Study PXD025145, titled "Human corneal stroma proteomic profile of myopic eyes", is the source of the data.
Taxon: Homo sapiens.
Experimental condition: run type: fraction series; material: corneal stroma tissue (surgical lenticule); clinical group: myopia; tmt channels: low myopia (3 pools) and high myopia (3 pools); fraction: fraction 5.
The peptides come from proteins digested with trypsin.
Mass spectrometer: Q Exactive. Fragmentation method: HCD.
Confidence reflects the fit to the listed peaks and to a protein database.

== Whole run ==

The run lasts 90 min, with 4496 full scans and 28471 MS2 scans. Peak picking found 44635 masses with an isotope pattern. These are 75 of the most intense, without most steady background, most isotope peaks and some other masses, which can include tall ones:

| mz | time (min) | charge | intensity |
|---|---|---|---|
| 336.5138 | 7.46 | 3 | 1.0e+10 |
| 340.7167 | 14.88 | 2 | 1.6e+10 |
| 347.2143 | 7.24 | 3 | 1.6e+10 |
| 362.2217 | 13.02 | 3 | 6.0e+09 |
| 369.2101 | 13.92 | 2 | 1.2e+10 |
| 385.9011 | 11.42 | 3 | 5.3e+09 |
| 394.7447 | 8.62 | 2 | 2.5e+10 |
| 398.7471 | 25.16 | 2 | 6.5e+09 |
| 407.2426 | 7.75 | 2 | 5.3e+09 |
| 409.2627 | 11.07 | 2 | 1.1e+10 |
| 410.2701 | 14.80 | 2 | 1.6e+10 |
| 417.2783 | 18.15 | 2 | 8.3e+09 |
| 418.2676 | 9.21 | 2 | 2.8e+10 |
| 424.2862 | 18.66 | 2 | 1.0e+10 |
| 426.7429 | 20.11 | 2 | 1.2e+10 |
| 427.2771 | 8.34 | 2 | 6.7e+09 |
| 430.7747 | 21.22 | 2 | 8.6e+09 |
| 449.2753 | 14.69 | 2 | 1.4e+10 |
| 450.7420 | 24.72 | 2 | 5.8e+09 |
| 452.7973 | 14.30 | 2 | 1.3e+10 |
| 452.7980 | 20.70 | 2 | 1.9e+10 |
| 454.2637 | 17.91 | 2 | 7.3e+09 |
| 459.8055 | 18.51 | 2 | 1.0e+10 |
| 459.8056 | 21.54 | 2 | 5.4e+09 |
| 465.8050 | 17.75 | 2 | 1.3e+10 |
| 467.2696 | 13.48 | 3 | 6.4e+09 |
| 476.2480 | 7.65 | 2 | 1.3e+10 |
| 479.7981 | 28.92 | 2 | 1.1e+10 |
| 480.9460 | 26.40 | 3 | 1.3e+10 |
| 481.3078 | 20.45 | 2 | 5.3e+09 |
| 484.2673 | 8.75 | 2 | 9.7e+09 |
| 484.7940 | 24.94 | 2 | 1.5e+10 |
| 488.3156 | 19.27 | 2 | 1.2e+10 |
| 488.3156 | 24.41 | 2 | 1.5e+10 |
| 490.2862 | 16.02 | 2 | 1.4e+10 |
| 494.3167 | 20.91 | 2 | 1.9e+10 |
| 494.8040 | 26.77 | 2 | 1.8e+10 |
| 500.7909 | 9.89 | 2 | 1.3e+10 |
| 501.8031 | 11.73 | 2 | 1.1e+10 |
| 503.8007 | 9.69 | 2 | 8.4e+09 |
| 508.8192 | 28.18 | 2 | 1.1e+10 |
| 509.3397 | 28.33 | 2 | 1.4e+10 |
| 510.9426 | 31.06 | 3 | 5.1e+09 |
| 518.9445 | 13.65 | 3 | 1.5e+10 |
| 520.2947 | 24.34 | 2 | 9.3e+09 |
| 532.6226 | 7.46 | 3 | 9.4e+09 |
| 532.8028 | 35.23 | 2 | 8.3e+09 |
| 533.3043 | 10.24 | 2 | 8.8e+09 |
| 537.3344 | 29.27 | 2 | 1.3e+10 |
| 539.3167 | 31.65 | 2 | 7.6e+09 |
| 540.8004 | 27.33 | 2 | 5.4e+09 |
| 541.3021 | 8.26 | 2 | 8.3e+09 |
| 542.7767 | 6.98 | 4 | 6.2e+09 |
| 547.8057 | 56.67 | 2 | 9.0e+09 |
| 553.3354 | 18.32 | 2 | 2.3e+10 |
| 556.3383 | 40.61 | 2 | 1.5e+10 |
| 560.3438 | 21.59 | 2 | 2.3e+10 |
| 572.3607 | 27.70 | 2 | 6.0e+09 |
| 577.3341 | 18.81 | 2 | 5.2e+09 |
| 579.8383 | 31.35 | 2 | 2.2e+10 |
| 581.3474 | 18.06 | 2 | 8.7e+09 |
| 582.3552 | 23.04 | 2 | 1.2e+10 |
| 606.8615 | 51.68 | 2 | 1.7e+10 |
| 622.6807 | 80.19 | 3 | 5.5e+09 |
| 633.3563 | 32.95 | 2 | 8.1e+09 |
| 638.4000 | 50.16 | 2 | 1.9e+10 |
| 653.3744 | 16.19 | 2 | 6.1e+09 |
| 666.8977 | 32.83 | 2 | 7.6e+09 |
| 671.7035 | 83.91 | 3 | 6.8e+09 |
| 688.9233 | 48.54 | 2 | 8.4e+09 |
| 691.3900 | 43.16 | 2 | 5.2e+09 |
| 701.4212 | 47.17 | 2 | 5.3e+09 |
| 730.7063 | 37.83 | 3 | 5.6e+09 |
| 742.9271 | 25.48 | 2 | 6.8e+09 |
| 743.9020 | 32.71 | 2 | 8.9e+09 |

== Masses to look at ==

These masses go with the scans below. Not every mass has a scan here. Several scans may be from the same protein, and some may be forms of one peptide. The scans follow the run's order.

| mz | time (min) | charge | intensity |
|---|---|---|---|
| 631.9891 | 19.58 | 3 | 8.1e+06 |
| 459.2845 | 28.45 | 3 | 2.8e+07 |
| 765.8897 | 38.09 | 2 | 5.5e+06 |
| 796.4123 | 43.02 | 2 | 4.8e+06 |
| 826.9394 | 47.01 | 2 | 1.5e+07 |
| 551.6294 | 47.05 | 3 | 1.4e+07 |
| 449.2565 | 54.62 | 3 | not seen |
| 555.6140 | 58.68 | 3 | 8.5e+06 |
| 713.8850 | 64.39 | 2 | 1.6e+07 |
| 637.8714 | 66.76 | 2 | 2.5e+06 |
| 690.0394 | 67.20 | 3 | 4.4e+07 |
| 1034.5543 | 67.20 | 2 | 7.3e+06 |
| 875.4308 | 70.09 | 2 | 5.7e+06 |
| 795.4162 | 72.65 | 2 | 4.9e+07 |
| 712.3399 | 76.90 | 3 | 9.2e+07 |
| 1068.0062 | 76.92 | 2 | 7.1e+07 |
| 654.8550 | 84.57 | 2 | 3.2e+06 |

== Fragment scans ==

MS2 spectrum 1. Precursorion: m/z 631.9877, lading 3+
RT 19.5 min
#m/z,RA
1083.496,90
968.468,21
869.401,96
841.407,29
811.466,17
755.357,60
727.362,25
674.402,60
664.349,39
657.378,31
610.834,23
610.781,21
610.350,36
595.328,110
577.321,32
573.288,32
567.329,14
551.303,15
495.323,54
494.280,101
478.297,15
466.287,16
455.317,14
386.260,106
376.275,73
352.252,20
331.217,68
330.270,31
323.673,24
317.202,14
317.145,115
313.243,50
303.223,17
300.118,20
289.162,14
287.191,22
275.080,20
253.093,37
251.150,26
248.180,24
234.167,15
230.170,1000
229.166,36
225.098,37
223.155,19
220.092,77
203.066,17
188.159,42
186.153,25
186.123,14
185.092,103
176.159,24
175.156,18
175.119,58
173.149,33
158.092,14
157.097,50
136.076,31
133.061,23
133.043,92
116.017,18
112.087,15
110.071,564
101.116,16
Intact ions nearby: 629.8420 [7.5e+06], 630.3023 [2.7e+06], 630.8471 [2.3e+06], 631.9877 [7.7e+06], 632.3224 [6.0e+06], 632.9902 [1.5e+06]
Matched peaks:
110.071,imm(H)
133.043,imm(C(cam))
133.061,y1
136.076,imm(Y)
157.097,internal PS-CO
185.092,internal PS
203.066,y2-NH3
220.092,y2
225.098,internal DH-CO
230.170,whole tag
253.093,internal DH
275.080,internal C(+57.02)N
300.118,y3-NH3
303.223,a1
317.145,y3
331.217,b1
455.317,internal K(+229.16)P
466.287,a2
494.280,b2
495.323,internal HK(+229.16)
567.329,a3
577.321,b3-H2O
595.328,b3
610.350,internal DHK(+229.16)
610.781,b8++
657.378,y4-NH3
674.402,y4
727.362,a4
755.357,b4
811.466,y5
841.407,a5
869.401,b5
968.468,b6
1083.496,b7
Peptide matches:
#1 (+229.16)-TYTC(+57.02)NVDHK(+229.16)PSN (99%)
Source protein: Immunoglobulin heavy constant gamma 4 (IGHG4, P01861) (or a close relative)

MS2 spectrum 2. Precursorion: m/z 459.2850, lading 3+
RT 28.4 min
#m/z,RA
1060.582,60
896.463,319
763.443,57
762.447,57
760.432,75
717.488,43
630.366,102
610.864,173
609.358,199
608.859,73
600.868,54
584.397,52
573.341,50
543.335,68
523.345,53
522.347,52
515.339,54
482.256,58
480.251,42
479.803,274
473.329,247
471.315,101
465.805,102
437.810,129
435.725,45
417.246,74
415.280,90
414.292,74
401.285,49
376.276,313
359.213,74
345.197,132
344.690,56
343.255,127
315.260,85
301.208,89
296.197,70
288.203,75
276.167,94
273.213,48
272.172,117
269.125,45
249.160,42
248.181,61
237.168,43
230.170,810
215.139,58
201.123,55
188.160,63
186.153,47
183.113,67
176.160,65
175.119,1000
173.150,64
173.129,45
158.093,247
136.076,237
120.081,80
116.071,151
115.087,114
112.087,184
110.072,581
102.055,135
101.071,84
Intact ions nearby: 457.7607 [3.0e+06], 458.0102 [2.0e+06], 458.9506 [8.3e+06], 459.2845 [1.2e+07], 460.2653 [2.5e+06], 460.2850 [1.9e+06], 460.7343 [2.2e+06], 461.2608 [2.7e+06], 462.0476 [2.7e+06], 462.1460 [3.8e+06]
Matched peaks:
102.055,imm(E)
112.087,imm(R-NH3)
158.093,y1-NH3
175.119,y1
230.170,whole tag
315.260,a1
343.255,b1
415.280,b3++
417.246,y3
479.803,b4++
600.868,b6++
Peptide matches:
#1 (+229.16)-LK(+229.16)EEIER selected as M+1 (85%)
Source protein: Caldesmon (CALD1, Q05682) (or a close relative)

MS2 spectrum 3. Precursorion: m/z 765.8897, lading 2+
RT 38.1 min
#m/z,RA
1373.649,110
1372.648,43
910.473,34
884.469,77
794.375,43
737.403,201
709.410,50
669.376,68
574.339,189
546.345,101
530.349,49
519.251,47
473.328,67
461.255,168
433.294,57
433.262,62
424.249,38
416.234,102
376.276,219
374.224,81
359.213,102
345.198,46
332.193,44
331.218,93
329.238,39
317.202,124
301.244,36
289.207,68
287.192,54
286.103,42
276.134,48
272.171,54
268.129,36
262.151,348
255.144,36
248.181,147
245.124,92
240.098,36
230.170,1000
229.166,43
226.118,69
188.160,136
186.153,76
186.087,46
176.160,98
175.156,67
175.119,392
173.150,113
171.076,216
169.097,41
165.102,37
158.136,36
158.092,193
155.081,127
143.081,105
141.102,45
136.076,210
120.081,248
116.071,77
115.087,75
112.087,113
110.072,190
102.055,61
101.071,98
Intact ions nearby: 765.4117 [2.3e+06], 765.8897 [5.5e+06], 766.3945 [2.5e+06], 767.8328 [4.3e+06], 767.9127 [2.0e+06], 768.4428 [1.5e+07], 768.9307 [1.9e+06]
Matched peaks:
101.071,imm(Q)
102.055,imm(E)
112.087,imm(R-NH3)
120.081,imm(F)
136.076,imm(Y)
158.092,y1-NH3
175.119,y1
230.170,whole tag
245.124,y2-NH3
262.151,y2
289.207,a1
317.202,b1
374.224,b2
433.262,a3
461.255,b3
519.251,y5
546.345,a4
574.339,b4
709.410,a5
737.403,b5
794.375,y7
884.469,b6
Peptide matches:
#1 (+229.16)-SGSLYFQGAESR (99%)
Source protein: Myocilin (MYOC, Q99972)

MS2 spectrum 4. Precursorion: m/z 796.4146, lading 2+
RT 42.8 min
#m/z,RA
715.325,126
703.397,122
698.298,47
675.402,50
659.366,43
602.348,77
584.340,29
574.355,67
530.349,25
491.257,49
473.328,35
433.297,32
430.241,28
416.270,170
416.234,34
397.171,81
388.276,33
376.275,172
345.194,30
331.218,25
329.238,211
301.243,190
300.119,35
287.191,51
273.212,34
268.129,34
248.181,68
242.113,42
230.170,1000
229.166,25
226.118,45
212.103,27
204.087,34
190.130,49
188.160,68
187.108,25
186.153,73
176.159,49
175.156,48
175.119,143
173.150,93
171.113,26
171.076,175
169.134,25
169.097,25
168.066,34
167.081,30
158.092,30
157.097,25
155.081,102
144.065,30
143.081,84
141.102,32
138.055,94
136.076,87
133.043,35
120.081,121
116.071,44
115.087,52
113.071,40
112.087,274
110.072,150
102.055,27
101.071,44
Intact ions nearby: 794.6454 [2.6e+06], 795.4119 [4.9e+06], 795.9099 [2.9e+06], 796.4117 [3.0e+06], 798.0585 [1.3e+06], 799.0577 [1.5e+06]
Matched peaks: none
Peptide matches: no peptide assigned

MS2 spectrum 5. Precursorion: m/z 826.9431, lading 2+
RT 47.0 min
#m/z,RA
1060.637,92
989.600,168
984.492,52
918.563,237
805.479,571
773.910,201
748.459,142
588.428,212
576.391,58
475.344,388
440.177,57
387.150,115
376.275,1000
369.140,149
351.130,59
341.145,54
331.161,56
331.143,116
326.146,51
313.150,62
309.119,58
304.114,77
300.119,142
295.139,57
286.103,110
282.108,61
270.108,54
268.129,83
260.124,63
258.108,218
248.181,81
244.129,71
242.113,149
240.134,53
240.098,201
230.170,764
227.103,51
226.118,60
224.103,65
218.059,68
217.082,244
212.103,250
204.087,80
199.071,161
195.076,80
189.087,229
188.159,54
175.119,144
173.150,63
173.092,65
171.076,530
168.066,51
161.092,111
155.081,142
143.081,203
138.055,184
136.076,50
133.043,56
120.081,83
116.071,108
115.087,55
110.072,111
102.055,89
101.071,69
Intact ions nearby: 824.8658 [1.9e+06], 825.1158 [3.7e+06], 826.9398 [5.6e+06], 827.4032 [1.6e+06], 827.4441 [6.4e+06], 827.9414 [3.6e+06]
Matched peaks:
102.055,imm(E)
115.087,internal AA-CO
133.043,imm(C(cam))
143.081,internal AA
155.081,internal TA-H2O
161.092,a2
171.076,b2-H2O
173.092,internal TA
189.087,b2
199.071,internal SE-H2O
217.082,internal SE
218.059,internal GC(+57.02)
226.118,internal TAA-H2O
230.170,whole tag
242.113,internal STA-H2O
244.129,internal TAA
258.108,b3-H2O
260.124,internal STA
286.103,internal SES-H2O
304.114,internal SES
331.143,internal LGC(+57.02)
331.161,internal STAA
376.275,y1
387.150,b4-H2O
475.344,y2
588.428,y3
748.459,y4
805.479,y5
918.563,y6
989.600,y7
1060.637,y8
Peptide matches:
#1 STSESTAALGC(+57.02)LVK(+229.16) (99%)
Source protein: Immunoglobulin heavy constant gamma 4 (IGHG4, P01861) (or a close relative)

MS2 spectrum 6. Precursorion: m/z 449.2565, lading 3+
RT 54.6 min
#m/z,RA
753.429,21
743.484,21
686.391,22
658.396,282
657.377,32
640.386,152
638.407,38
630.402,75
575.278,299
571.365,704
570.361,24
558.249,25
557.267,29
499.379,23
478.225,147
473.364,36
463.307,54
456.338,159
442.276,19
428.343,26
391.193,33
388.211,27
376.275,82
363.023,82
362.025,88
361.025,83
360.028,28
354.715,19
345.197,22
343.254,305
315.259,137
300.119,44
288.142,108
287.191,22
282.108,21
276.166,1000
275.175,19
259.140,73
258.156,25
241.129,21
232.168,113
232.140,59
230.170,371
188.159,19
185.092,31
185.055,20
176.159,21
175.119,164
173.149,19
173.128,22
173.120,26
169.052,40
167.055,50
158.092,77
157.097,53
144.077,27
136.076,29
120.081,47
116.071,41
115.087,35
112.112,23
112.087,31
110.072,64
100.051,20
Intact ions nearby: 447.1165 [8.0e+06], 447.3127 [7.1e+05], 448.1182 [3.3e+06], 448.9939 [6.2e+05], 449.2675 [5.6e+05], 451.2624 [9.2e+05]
Matched peaks:
112.087,imm(R-NH3)
157.097,internal PS-CO
158.092,y1-NH3
175.119,y1
185.092,internal PS
230.170,whole tag
258.156,y2-H2O
259.140,y2-NH3
276.166,y2
282.108,internal PSD-H2O
288.142,y5++
300.119,internal PSD
315.259,a1
343.254,b1
391.193,y3
428.343,a2
456.338,b2
478.225,y4
557.267,y5-H2O
558.249,y5-NH3
571.365,b3
575.278,y5
630.402,a4
640.386,b4-H2O
658.396,b4
Peptide matches:
#1 (+229.16)-LLDSLPSDTR (99%)
Source protein: Plasma protease C1 inhibitor (SERPING1, P05155)

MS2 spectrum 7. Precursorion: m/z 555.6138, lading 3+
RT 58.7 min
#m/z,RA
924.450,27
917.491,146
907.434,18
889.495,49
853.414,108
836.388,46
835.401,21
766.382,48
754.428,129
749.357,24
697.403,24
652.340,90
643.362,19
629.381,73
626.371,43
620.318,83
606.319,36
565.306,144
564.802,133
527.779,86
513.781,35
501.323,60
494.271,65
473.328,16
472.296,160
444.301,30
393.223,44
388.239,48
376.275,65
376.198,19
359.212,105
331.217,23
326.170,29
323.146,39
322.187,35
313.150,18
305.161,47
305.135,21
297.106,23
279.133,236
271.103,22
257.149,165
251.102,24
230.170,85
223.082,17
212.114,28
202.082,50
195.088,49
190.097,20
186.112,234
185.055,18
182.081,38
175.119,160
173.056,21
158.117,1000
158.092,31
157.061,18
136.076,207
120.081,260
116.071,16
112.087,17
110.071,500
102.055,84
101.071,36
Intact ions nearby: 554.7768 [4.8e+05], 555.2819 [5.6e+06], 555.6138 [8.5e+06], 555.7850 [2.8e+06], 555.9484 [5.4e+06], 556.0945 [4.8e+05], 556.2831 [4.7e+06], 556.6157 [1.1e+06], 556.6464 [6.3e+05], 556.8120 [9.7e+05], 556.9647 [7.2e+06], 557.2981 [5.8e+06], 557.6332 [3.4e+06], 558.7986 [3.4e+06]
Matched peaks:
101.071,imm(Q)
102.055,imm(E)
110.071,imm(H)
120.081,imm(F)
136.076,imm(Y)
182.081,y1
230.170,whole tag
279.133,y2
323.146,internal HGQ
331.217,a1
359.212,b1
444.301,a2
472.296,b2
527.779,b8++
620.318,b10++
626.371,b4
697.403,b5
754.428,b6
889.495,a7
917.491,b7
Peptide matches:
#1 (+229.16)-EIPGAGYHGQFPY (99%)
Source protein: Myocilin (MYOC, Q99972)

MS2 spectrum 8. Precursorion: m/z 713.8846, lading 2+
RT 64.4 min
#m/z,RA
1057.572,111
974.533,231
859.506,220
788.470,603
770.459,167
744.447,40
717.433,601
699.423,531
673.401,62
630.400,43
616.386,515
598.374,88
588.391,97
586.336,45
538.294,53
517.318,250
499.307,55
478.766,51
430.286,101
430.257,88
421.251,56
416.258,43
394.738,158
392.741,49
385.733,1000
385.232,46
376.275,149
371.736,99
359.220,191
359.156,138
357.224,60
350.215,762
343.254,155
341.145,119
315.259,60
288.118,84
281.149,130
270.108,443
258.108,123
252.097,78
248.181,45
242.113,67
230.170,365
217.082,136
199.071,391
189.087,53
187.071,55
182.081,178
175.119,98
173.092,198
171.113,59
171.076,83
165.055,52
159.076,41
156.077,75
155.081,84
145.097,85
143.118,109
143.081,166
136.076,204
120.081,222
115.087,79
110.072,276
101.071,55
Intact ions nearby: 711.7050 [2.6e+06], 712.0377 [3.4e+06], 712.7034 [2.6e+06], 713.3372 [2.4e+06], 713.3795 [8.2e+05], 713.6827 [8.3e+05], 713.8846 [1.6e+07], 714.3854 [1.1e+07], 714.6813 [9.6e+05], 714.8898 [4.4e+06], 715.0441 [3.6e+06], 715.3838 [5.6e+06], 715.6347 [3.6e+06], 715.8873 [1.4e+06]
Matched peaks:
136.076,imm(Y)
182.081,y1
230.170,whole tag
258.108,internal AAD
270.108,internal ADT-H2O
281.149,y2
288.118,internal ADT
315.259,a1
343.254,b1
359.156,internal TAAD
430.286,b2
499.307,b3-H2O
517.318,b3
588.391,a4
598.374,b4-H2O
616.386,b4
699.423,b5-H2O
717.433,b5
770.459,b6-H2O
788.470,b6
859.506,b7
974.533,b8
1057.572,b9-H2O
Peptide matches:
#1 (+229.16)-LSSVTAADTAVY (99%)
Source protein: Immunoglobulin heavy variable 4-4 (IGHV4-4, A0A075B6R2) (or a close relative)

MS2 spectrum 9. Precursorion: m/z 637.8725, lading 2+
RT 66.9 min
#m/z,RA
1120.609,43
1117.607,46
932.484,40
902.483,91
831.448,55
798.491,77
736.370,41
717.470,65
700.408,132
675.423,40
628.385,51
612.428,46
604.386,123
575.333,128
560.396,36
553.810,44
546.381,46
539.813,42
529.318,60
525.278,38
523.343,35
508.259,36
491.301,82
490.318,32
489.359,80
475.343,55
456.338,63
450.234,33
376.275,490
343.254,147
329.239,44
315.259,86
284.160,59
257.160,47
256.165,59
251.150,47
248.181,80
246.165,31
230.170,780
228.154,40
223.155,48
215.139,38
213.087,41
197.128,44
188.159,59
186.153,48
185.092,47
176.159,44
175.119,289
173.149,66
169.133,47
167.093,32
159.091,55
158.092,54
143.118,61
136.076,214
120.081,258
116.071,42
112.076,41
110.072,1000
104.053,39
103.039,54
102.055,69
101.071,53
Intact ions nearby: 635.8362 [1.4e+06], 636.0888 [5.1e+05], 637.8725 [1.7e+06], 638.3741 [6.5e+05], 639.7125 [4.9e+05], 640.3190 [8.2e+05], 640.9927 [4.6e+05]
Matched peaks:
102.055,imm(E)
104.053,imm(M)
158.092,y1-NH3
175.119,y1
230.170,whole tag
257.160,y2-NH3
315.259,a1
343.254,b1
456.338,b2
575.333,y5
700.408,b4
831.448,b5
902.483,b6
932.484,y8
Peptide matches:
#1 (+229.16)-LLEDMAVVR (99%)
Source protein: Exocyst complex component 3-like protein 2 (EXOC3L2, Q2M3D2)

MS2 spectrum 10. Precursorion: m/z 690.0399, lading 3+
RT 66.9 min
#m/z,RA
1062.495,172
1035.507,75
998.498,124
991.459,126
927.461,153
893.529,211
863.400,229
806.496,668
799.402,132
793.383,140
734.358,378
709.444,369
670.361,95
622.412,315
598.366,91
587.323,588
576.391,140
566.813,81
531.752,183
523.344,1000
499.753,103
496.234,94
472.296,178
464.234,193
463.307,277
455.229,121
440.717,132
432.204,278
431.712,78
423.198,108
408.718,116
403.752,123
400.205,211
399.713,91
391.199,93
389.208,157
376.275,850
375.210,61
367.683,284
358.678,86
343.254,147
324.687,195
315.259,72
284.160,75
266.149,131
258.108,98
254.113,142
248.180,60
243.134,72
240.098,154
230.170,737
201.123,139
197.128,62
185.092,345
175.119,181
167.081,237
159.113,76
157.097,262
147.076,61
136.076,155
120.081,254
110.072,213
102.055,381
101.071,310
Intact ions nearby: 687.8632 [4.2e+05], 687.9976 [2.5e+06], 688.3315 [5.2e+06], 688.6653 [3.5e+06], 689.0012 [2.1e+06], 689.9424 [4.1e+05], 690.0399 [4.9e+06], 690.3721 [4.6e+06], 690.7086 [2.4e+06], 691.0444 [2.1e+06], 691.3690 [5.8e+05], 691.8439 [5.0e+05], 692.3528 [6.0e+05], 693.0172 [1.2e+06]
Matched peaks:
101.071,imm(Q)
102.055,imm(E)
120.081,imm(F)
157.097,internal SP-CO
167.081,internal SP-H2O
185.092,internal SP
201.123,internal LS
230.170,whole tag
240.098,internal EQ-H2O
258.108,internal EQ
266.149,internal PSV-H2O
284.160,internal PSV
315.259,a1
343.254,b1
376.275,y1
403.752,y5++
472.296,b2
523.344,y2
587.323,b3
622.412,y3
670.361,b4-CH4SO
709.444,y4
734.358,b4
799.402,b5-CH4SO
806.496,y5
863.400,b5
893.529,y6
927.461,b6-CH4SO
991.459,b6
998.498,b7-CH4SO
1062.495,b7
Peptide matches:
#1 (+229.16)-LEDM(+15.99)EQALSPSVFK(+229.16) (99%)
Source protein: Plasma protease C1 inhibitor (SERPING1, P05155)

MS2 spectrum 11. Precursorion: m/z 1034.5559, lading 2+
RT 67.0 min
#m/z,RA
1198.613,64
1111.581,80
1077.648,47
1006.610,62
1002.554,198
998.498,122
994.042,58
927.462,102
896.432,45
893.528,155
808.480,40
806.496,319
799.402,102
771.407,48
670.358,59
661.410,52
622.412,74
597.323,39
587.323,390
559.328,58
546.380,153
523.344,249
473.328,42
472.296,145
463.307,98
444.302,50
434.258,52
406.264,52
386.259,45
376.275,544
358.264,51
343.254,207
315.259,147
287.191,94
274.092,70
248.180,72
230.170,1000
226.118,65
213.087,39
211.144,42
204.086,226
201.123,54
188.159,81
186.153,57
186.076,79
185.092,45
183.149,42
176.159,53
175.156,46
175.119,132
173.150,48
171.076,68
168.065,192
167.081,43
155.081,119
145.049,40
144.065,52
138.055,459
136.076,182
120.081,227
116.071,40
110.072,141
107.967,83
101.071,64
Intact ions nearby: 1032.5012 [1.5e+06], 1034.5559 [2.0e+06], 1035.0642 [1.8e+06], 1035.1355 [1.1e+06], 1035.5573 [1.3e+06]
The same neutral mass as scan 10, in a different charge state and at about the same time. The peaks in common include scan 10's b1, b2, b3, y1, y2, y3, y5 and y6.
Matched peaks:
101.071,imm(Q)
120.081,imm(F)
230.170,whole tag
315.259,a1
343.254,b1
358.264,y1-H2O
376.275,y1
444.302,a2
472.296,b2
523.344,y2
559.328,a3
587.323,b3
622.412,y3
670.358,b4-CH4SO
799.402,b5-CH4SO
806.496,y5
893.528,y6
927.462,b6-CH4SO
998.498,b7-CH4SO
1002.554,precursor-CH4SO++
1006.610,y7
1077.648,y8
1111.581,b8-CH4SO
1198.613,b9-CH4SO
Peptide matches:
#1 (+229.16)-LEDM(+15.99)EQALSPSVFK(+229.16) (99%)
Source protein: Plasma protease C1 inhibitor (SERPING1, P05155)

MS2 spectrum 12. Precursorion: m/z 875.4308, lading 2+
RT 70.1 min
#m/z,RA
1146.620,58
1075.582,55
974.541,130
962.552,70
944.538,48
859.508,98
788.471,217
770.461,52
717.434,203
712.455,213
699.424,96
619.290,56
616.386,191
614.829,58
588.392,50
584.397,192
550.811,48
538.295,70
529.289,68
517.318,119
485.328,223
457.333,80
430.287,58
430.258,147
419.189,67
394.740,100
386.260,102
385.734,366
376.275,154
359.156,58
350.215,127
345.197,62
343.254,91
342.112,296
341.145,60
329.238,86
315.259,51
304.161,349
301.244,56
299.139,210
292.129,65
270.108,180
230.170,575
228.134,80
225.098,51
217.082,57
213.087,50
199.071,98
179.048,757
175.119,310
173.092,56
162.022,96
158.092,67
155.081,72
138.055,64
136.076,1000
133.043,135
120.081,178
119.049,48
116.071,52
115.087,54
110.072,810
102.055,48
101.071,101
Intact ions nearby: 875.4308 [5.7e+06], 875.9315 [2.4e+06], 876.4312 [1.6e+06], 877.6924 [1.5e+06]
Relative to scan 8, this peptide measures about 323.09 Da heavier. Shared peaks include that scan's b1, b2, b3, b4, b5, b6, b7 and b8.
Matched peaks:
133.043,imm(C(cam))
136.076,imm(Y)
179.048,y1
230.170,whole tag
315.259,a1
342.112,y2
343.254,b1
359.156,internal TAAD
430.287,b2
517.318,b3
588.392,a4
616.386,b4
699.424,b5-H2O
717.434,b5
770.461,b6-H2O
788.471,b6
859.508,b7
974.541,b8
1075.582,b9
1146.620,b10
Peptide matches:
#1 (+229.16)-LSSVTAADTAVYYC(+57.02) (99%)
Source protein: Immunoglobulin heavy variable 4-4 (IGHV4-4, A0A075B6R2) (or a close relative)

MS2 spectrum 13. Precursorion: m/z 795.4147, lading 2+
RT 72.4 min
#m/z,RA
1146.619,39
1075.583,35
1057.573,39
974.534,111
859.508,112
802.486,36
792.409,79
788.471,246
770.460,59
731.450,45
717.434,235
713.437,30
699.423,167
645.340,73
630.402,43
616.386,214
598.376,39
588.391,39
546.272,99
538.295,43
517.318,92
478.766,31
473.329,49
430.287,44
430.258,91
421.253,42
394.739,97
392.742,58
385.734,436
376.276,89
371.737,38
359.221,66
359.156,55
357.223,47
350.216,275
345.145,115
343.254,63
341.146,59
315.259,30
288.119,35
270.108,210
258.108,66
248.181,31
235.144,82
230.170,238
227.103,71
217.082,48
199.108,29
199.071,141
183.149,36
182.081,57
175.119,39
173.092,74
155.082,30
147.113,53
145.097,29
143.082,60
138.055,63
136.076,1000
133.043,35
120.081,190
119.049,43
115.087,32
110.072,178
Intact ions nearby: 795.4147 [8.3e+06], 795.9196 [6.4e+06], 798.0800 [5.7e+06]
Against scan 12, the neutral mass is about 160.03 Da lighter. Shared peaks include that scan's b3, b4, b5, b6, b7, b8, b9 and b10. Moved by the same mass: scan 12's y2 to 182.081 (y1 here).
Matched peaks:
115.087,internal AA-CO
136.076,imm(Y)
143.082,internal AA
145.097,internal TA-CO
155.082,internal TA-H2O
173.092,internal TA
182.081,y1
199.071,internal DT-H2O
217.082,internal DT
230.170,whole tag
258.108,internal AAD
270.108,internal ADT-H2O
288.119,internal ADT
315.259,a1
343.254,b1
345.145,y2
359.156,internal TAAD
430.287,b2
517.318,b3
588.391,a4
598.376,b4-H2O
616.386,b4
699.423,b5-H2O
717.434,b5
770.460,b6-H2O
788.471,b6
859.508,b7
974.534,b8
1057.573,b9-H2O
1075.583,b9
1146.619,b10
Peptide matches:
#1 (+229.16)-LSSVTAADTAVYY (99%)
Source protein: Immunoglobulin heavy variable 4-4 (IGHV4-4, A0A075B6R2) (or a close relative)

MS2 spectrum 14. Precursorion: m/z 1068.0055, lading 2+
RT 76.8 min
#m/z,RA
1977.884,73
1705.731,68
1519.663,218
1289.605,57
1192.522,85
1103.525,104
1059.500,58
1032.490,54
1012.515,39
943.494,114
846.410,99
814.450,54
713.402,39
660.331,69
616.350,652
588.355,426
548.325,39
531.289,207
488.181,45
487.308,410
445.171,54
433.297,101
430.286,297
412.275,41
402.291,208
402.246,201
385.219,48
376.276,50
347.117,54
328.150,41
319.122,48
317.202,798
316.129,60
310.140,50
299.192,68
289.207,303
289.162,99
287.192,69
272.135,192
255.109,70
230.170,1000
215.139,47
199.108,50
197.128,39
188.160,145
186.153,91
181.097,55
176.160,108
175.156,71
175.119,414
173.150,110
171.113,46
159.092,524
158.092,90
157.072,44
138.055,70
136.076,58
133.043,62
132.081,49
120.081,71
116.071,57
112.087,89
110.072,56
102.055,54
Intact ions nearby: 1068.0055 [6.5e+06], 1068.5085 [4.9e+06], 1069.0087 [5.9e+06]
Matched peaks:
102.055,imm(E)
112.087,imm(R-NH3)
133.043,imm(C(cam))
158.092,y1-NH3
159.092,imm(W)
171.113,internal LG
175.119,y1
181.097,internal PT-H2O
199.108,internal PT
230.170,whole tag
272.135,y2-NH3
289.162,y2
289.207,a1
310.140,internal EPT-H2O
316.129,internal WE
317.202,b1
319.122,internal C(+57.02)W-CO
328.150,internal EPT
347.117,internal C(+57.02)W
385.219,y3-NH3
402.246,y3
402.291,a2
412.275,b2-H2O
430.286,b2
445.171,internal WEE
487.308,b3
488.181,internal PTEC(+57.02)
531.289,y4
588.355,a4
616.350,b4
660.331,y5
713.402,b5
814.450,b6
846.410,y6
943.494,b7
1032.490,y7
1059.500,precursor-NH3++
1103.525,b8
1192.522,y8
1289.605,b9
1519.663,y11
1705.731,y13
Peptide matches:
#1 (+229.16)-SLGEPTEC(+57.02)WWEEINR (99%)
Source protein: Dermatopontin (DPT, Q07507)

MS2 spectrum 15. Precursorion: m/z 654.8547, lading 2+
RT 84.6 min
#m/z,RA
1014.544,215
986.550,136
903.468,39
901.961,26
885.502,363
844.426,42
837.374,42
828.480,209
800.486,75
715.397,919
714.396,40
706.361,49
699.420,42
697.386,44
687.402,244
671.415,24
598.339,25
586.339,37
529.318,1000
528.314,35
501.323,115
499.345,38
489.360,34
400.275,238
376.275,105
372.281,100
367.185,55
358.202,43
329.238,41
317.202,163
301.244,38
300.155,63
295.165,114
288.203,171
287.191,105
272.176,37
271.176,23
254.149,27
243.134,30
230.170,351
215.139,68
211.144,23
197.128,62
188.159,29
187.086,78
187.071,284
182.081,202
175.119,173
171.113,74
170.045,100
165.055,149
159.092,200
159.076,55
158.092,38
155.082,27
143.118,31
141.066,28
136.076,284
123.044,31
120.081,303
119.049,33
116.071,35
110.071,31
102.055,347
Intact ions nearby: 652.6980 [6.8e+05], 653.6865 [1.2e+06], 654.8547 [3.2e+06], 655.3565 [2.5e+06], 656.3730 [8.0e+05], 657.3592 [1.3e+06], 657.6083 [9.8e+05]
Matched peaks:
102.055,imm(E)
136.076,imm(Y)
143.118,internal IG-CO
159.076,internal GE-CO
159.092,imm(W)
171.113,internal IG
182.081,y1
187.071,internal GE
215.139,internal LE-CO
230.170,whole tag
243.134,internal LE
287.191,b1
295.165,y2
300.155,internal IGE
372.281,a2
400.275,b2
501.323,a3
529.318,b3
687.402,a4
697.386,b4-H2O
715.397,b4
800.486,a5
828.480,b5
885.502,b6
986.550,a7
1014.544,b7
Peptide matches:
#1 (+229.16)-GLEWIGEIY (99%)
Source protein: Immunoglobulin heavy variable 4-4 (IGHV4-4, A0A075B6R2)

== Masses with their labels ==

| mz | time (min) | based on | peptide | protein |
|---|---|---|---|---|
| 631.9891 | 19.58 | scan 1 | (+229.16)-TYTC(+57.02)NVDHK(+229.16)PSN | IGHG4 (or a close relative) |
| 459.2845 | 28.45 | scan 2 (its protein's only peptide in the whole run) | (+229.16)-LK(+229.16)EEIER selected as M+1 | CALD1 (or a close relative) (rests on one peptide) |
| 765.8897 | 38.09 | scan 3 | (+229.16)-SGSLYFQGAESR | MYOC |
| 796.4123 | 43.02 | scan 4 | no label | - |
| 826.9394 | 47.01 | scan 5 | STSESTAALGC(+57.02)LVK(+229.16) | IGHG4 (or a close relative) |
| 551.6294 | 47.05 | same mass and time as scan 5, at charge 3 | STSESTAALGC(+57.02)LVK(+229.16) | IGHG4 (or a close relative) |
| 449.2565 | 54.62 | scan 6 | (+229.16)-LLDSLPSDTR | SERPING1 |
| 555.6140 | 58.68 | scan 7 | (+229.16)-EIPGAGYHGQFPY | MYOC |
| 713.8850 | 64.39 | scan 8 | (+229.16)-LSSVTAADTAVY | IGHV4-4 (or a close relative) |
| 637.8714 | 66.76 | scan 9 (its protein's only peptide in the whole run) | (+229.16)-LLEDMAVVR | EXOC3L2 (rests on one peptide) |
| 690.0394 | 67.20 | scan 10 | (+229.16)-LEDM(+15.99)EQALSPSVFK(+229.16) | SERPING1 |
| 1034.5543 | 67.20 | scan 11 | (+229.16)-LEDM(+15.99)EQALSPSVFK(+229.16) | SERPING1 |
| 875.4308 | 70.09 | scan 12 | (+229.16)-LSSVTAADTAVYYC(+57.02) | IGHV4-4 (or a close relative) |
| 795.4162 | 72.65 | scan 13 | (+229.16)-LSSVTAADTAVYY | IGHV4-4 (or a close relative) |
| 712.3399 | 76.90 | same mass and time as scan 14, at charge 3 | (+229.16)-SLGEPTEC(+57.02)WWEEINR | DPT |
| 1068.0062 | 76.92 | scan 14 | (+229.16)-SLGEPTEC(+57.02)WWEEINR | DPT |
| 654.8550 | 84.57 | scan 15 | (+229.16)-GLEWIGEIY | IGHV4-4 |

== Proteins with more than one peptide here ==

- Scans 1 and 5: 2 peptides of Immunoglobulin heavy constant gamma 4 (IGHG4, P01861). These scans cover residues 17-30 and 80-91 of its 396 residues. Each could also come from a close relative.
- Scans 3 and 7: 2 peptides of Myocilin (MYOC, Q99972). These scans cover residues 331-342 and 359-371 of its 504 residues.
- Scans 6, 10 and 11: 2 peptides of Plasma protease C1 inhibitor (SERPING1, P05155). These scans cover residues 277-286 and 367-380 of its 500 residues.
- Scans 8, 12, 13 and 15: 4 peptides of Immunoglobulin heavy variable 4-4 (IGHV4-4, A0A075B6R2). These scans cover residues 64-72 and 102-115 of its 117 residues. 3 of the peptides could also come from a close relative.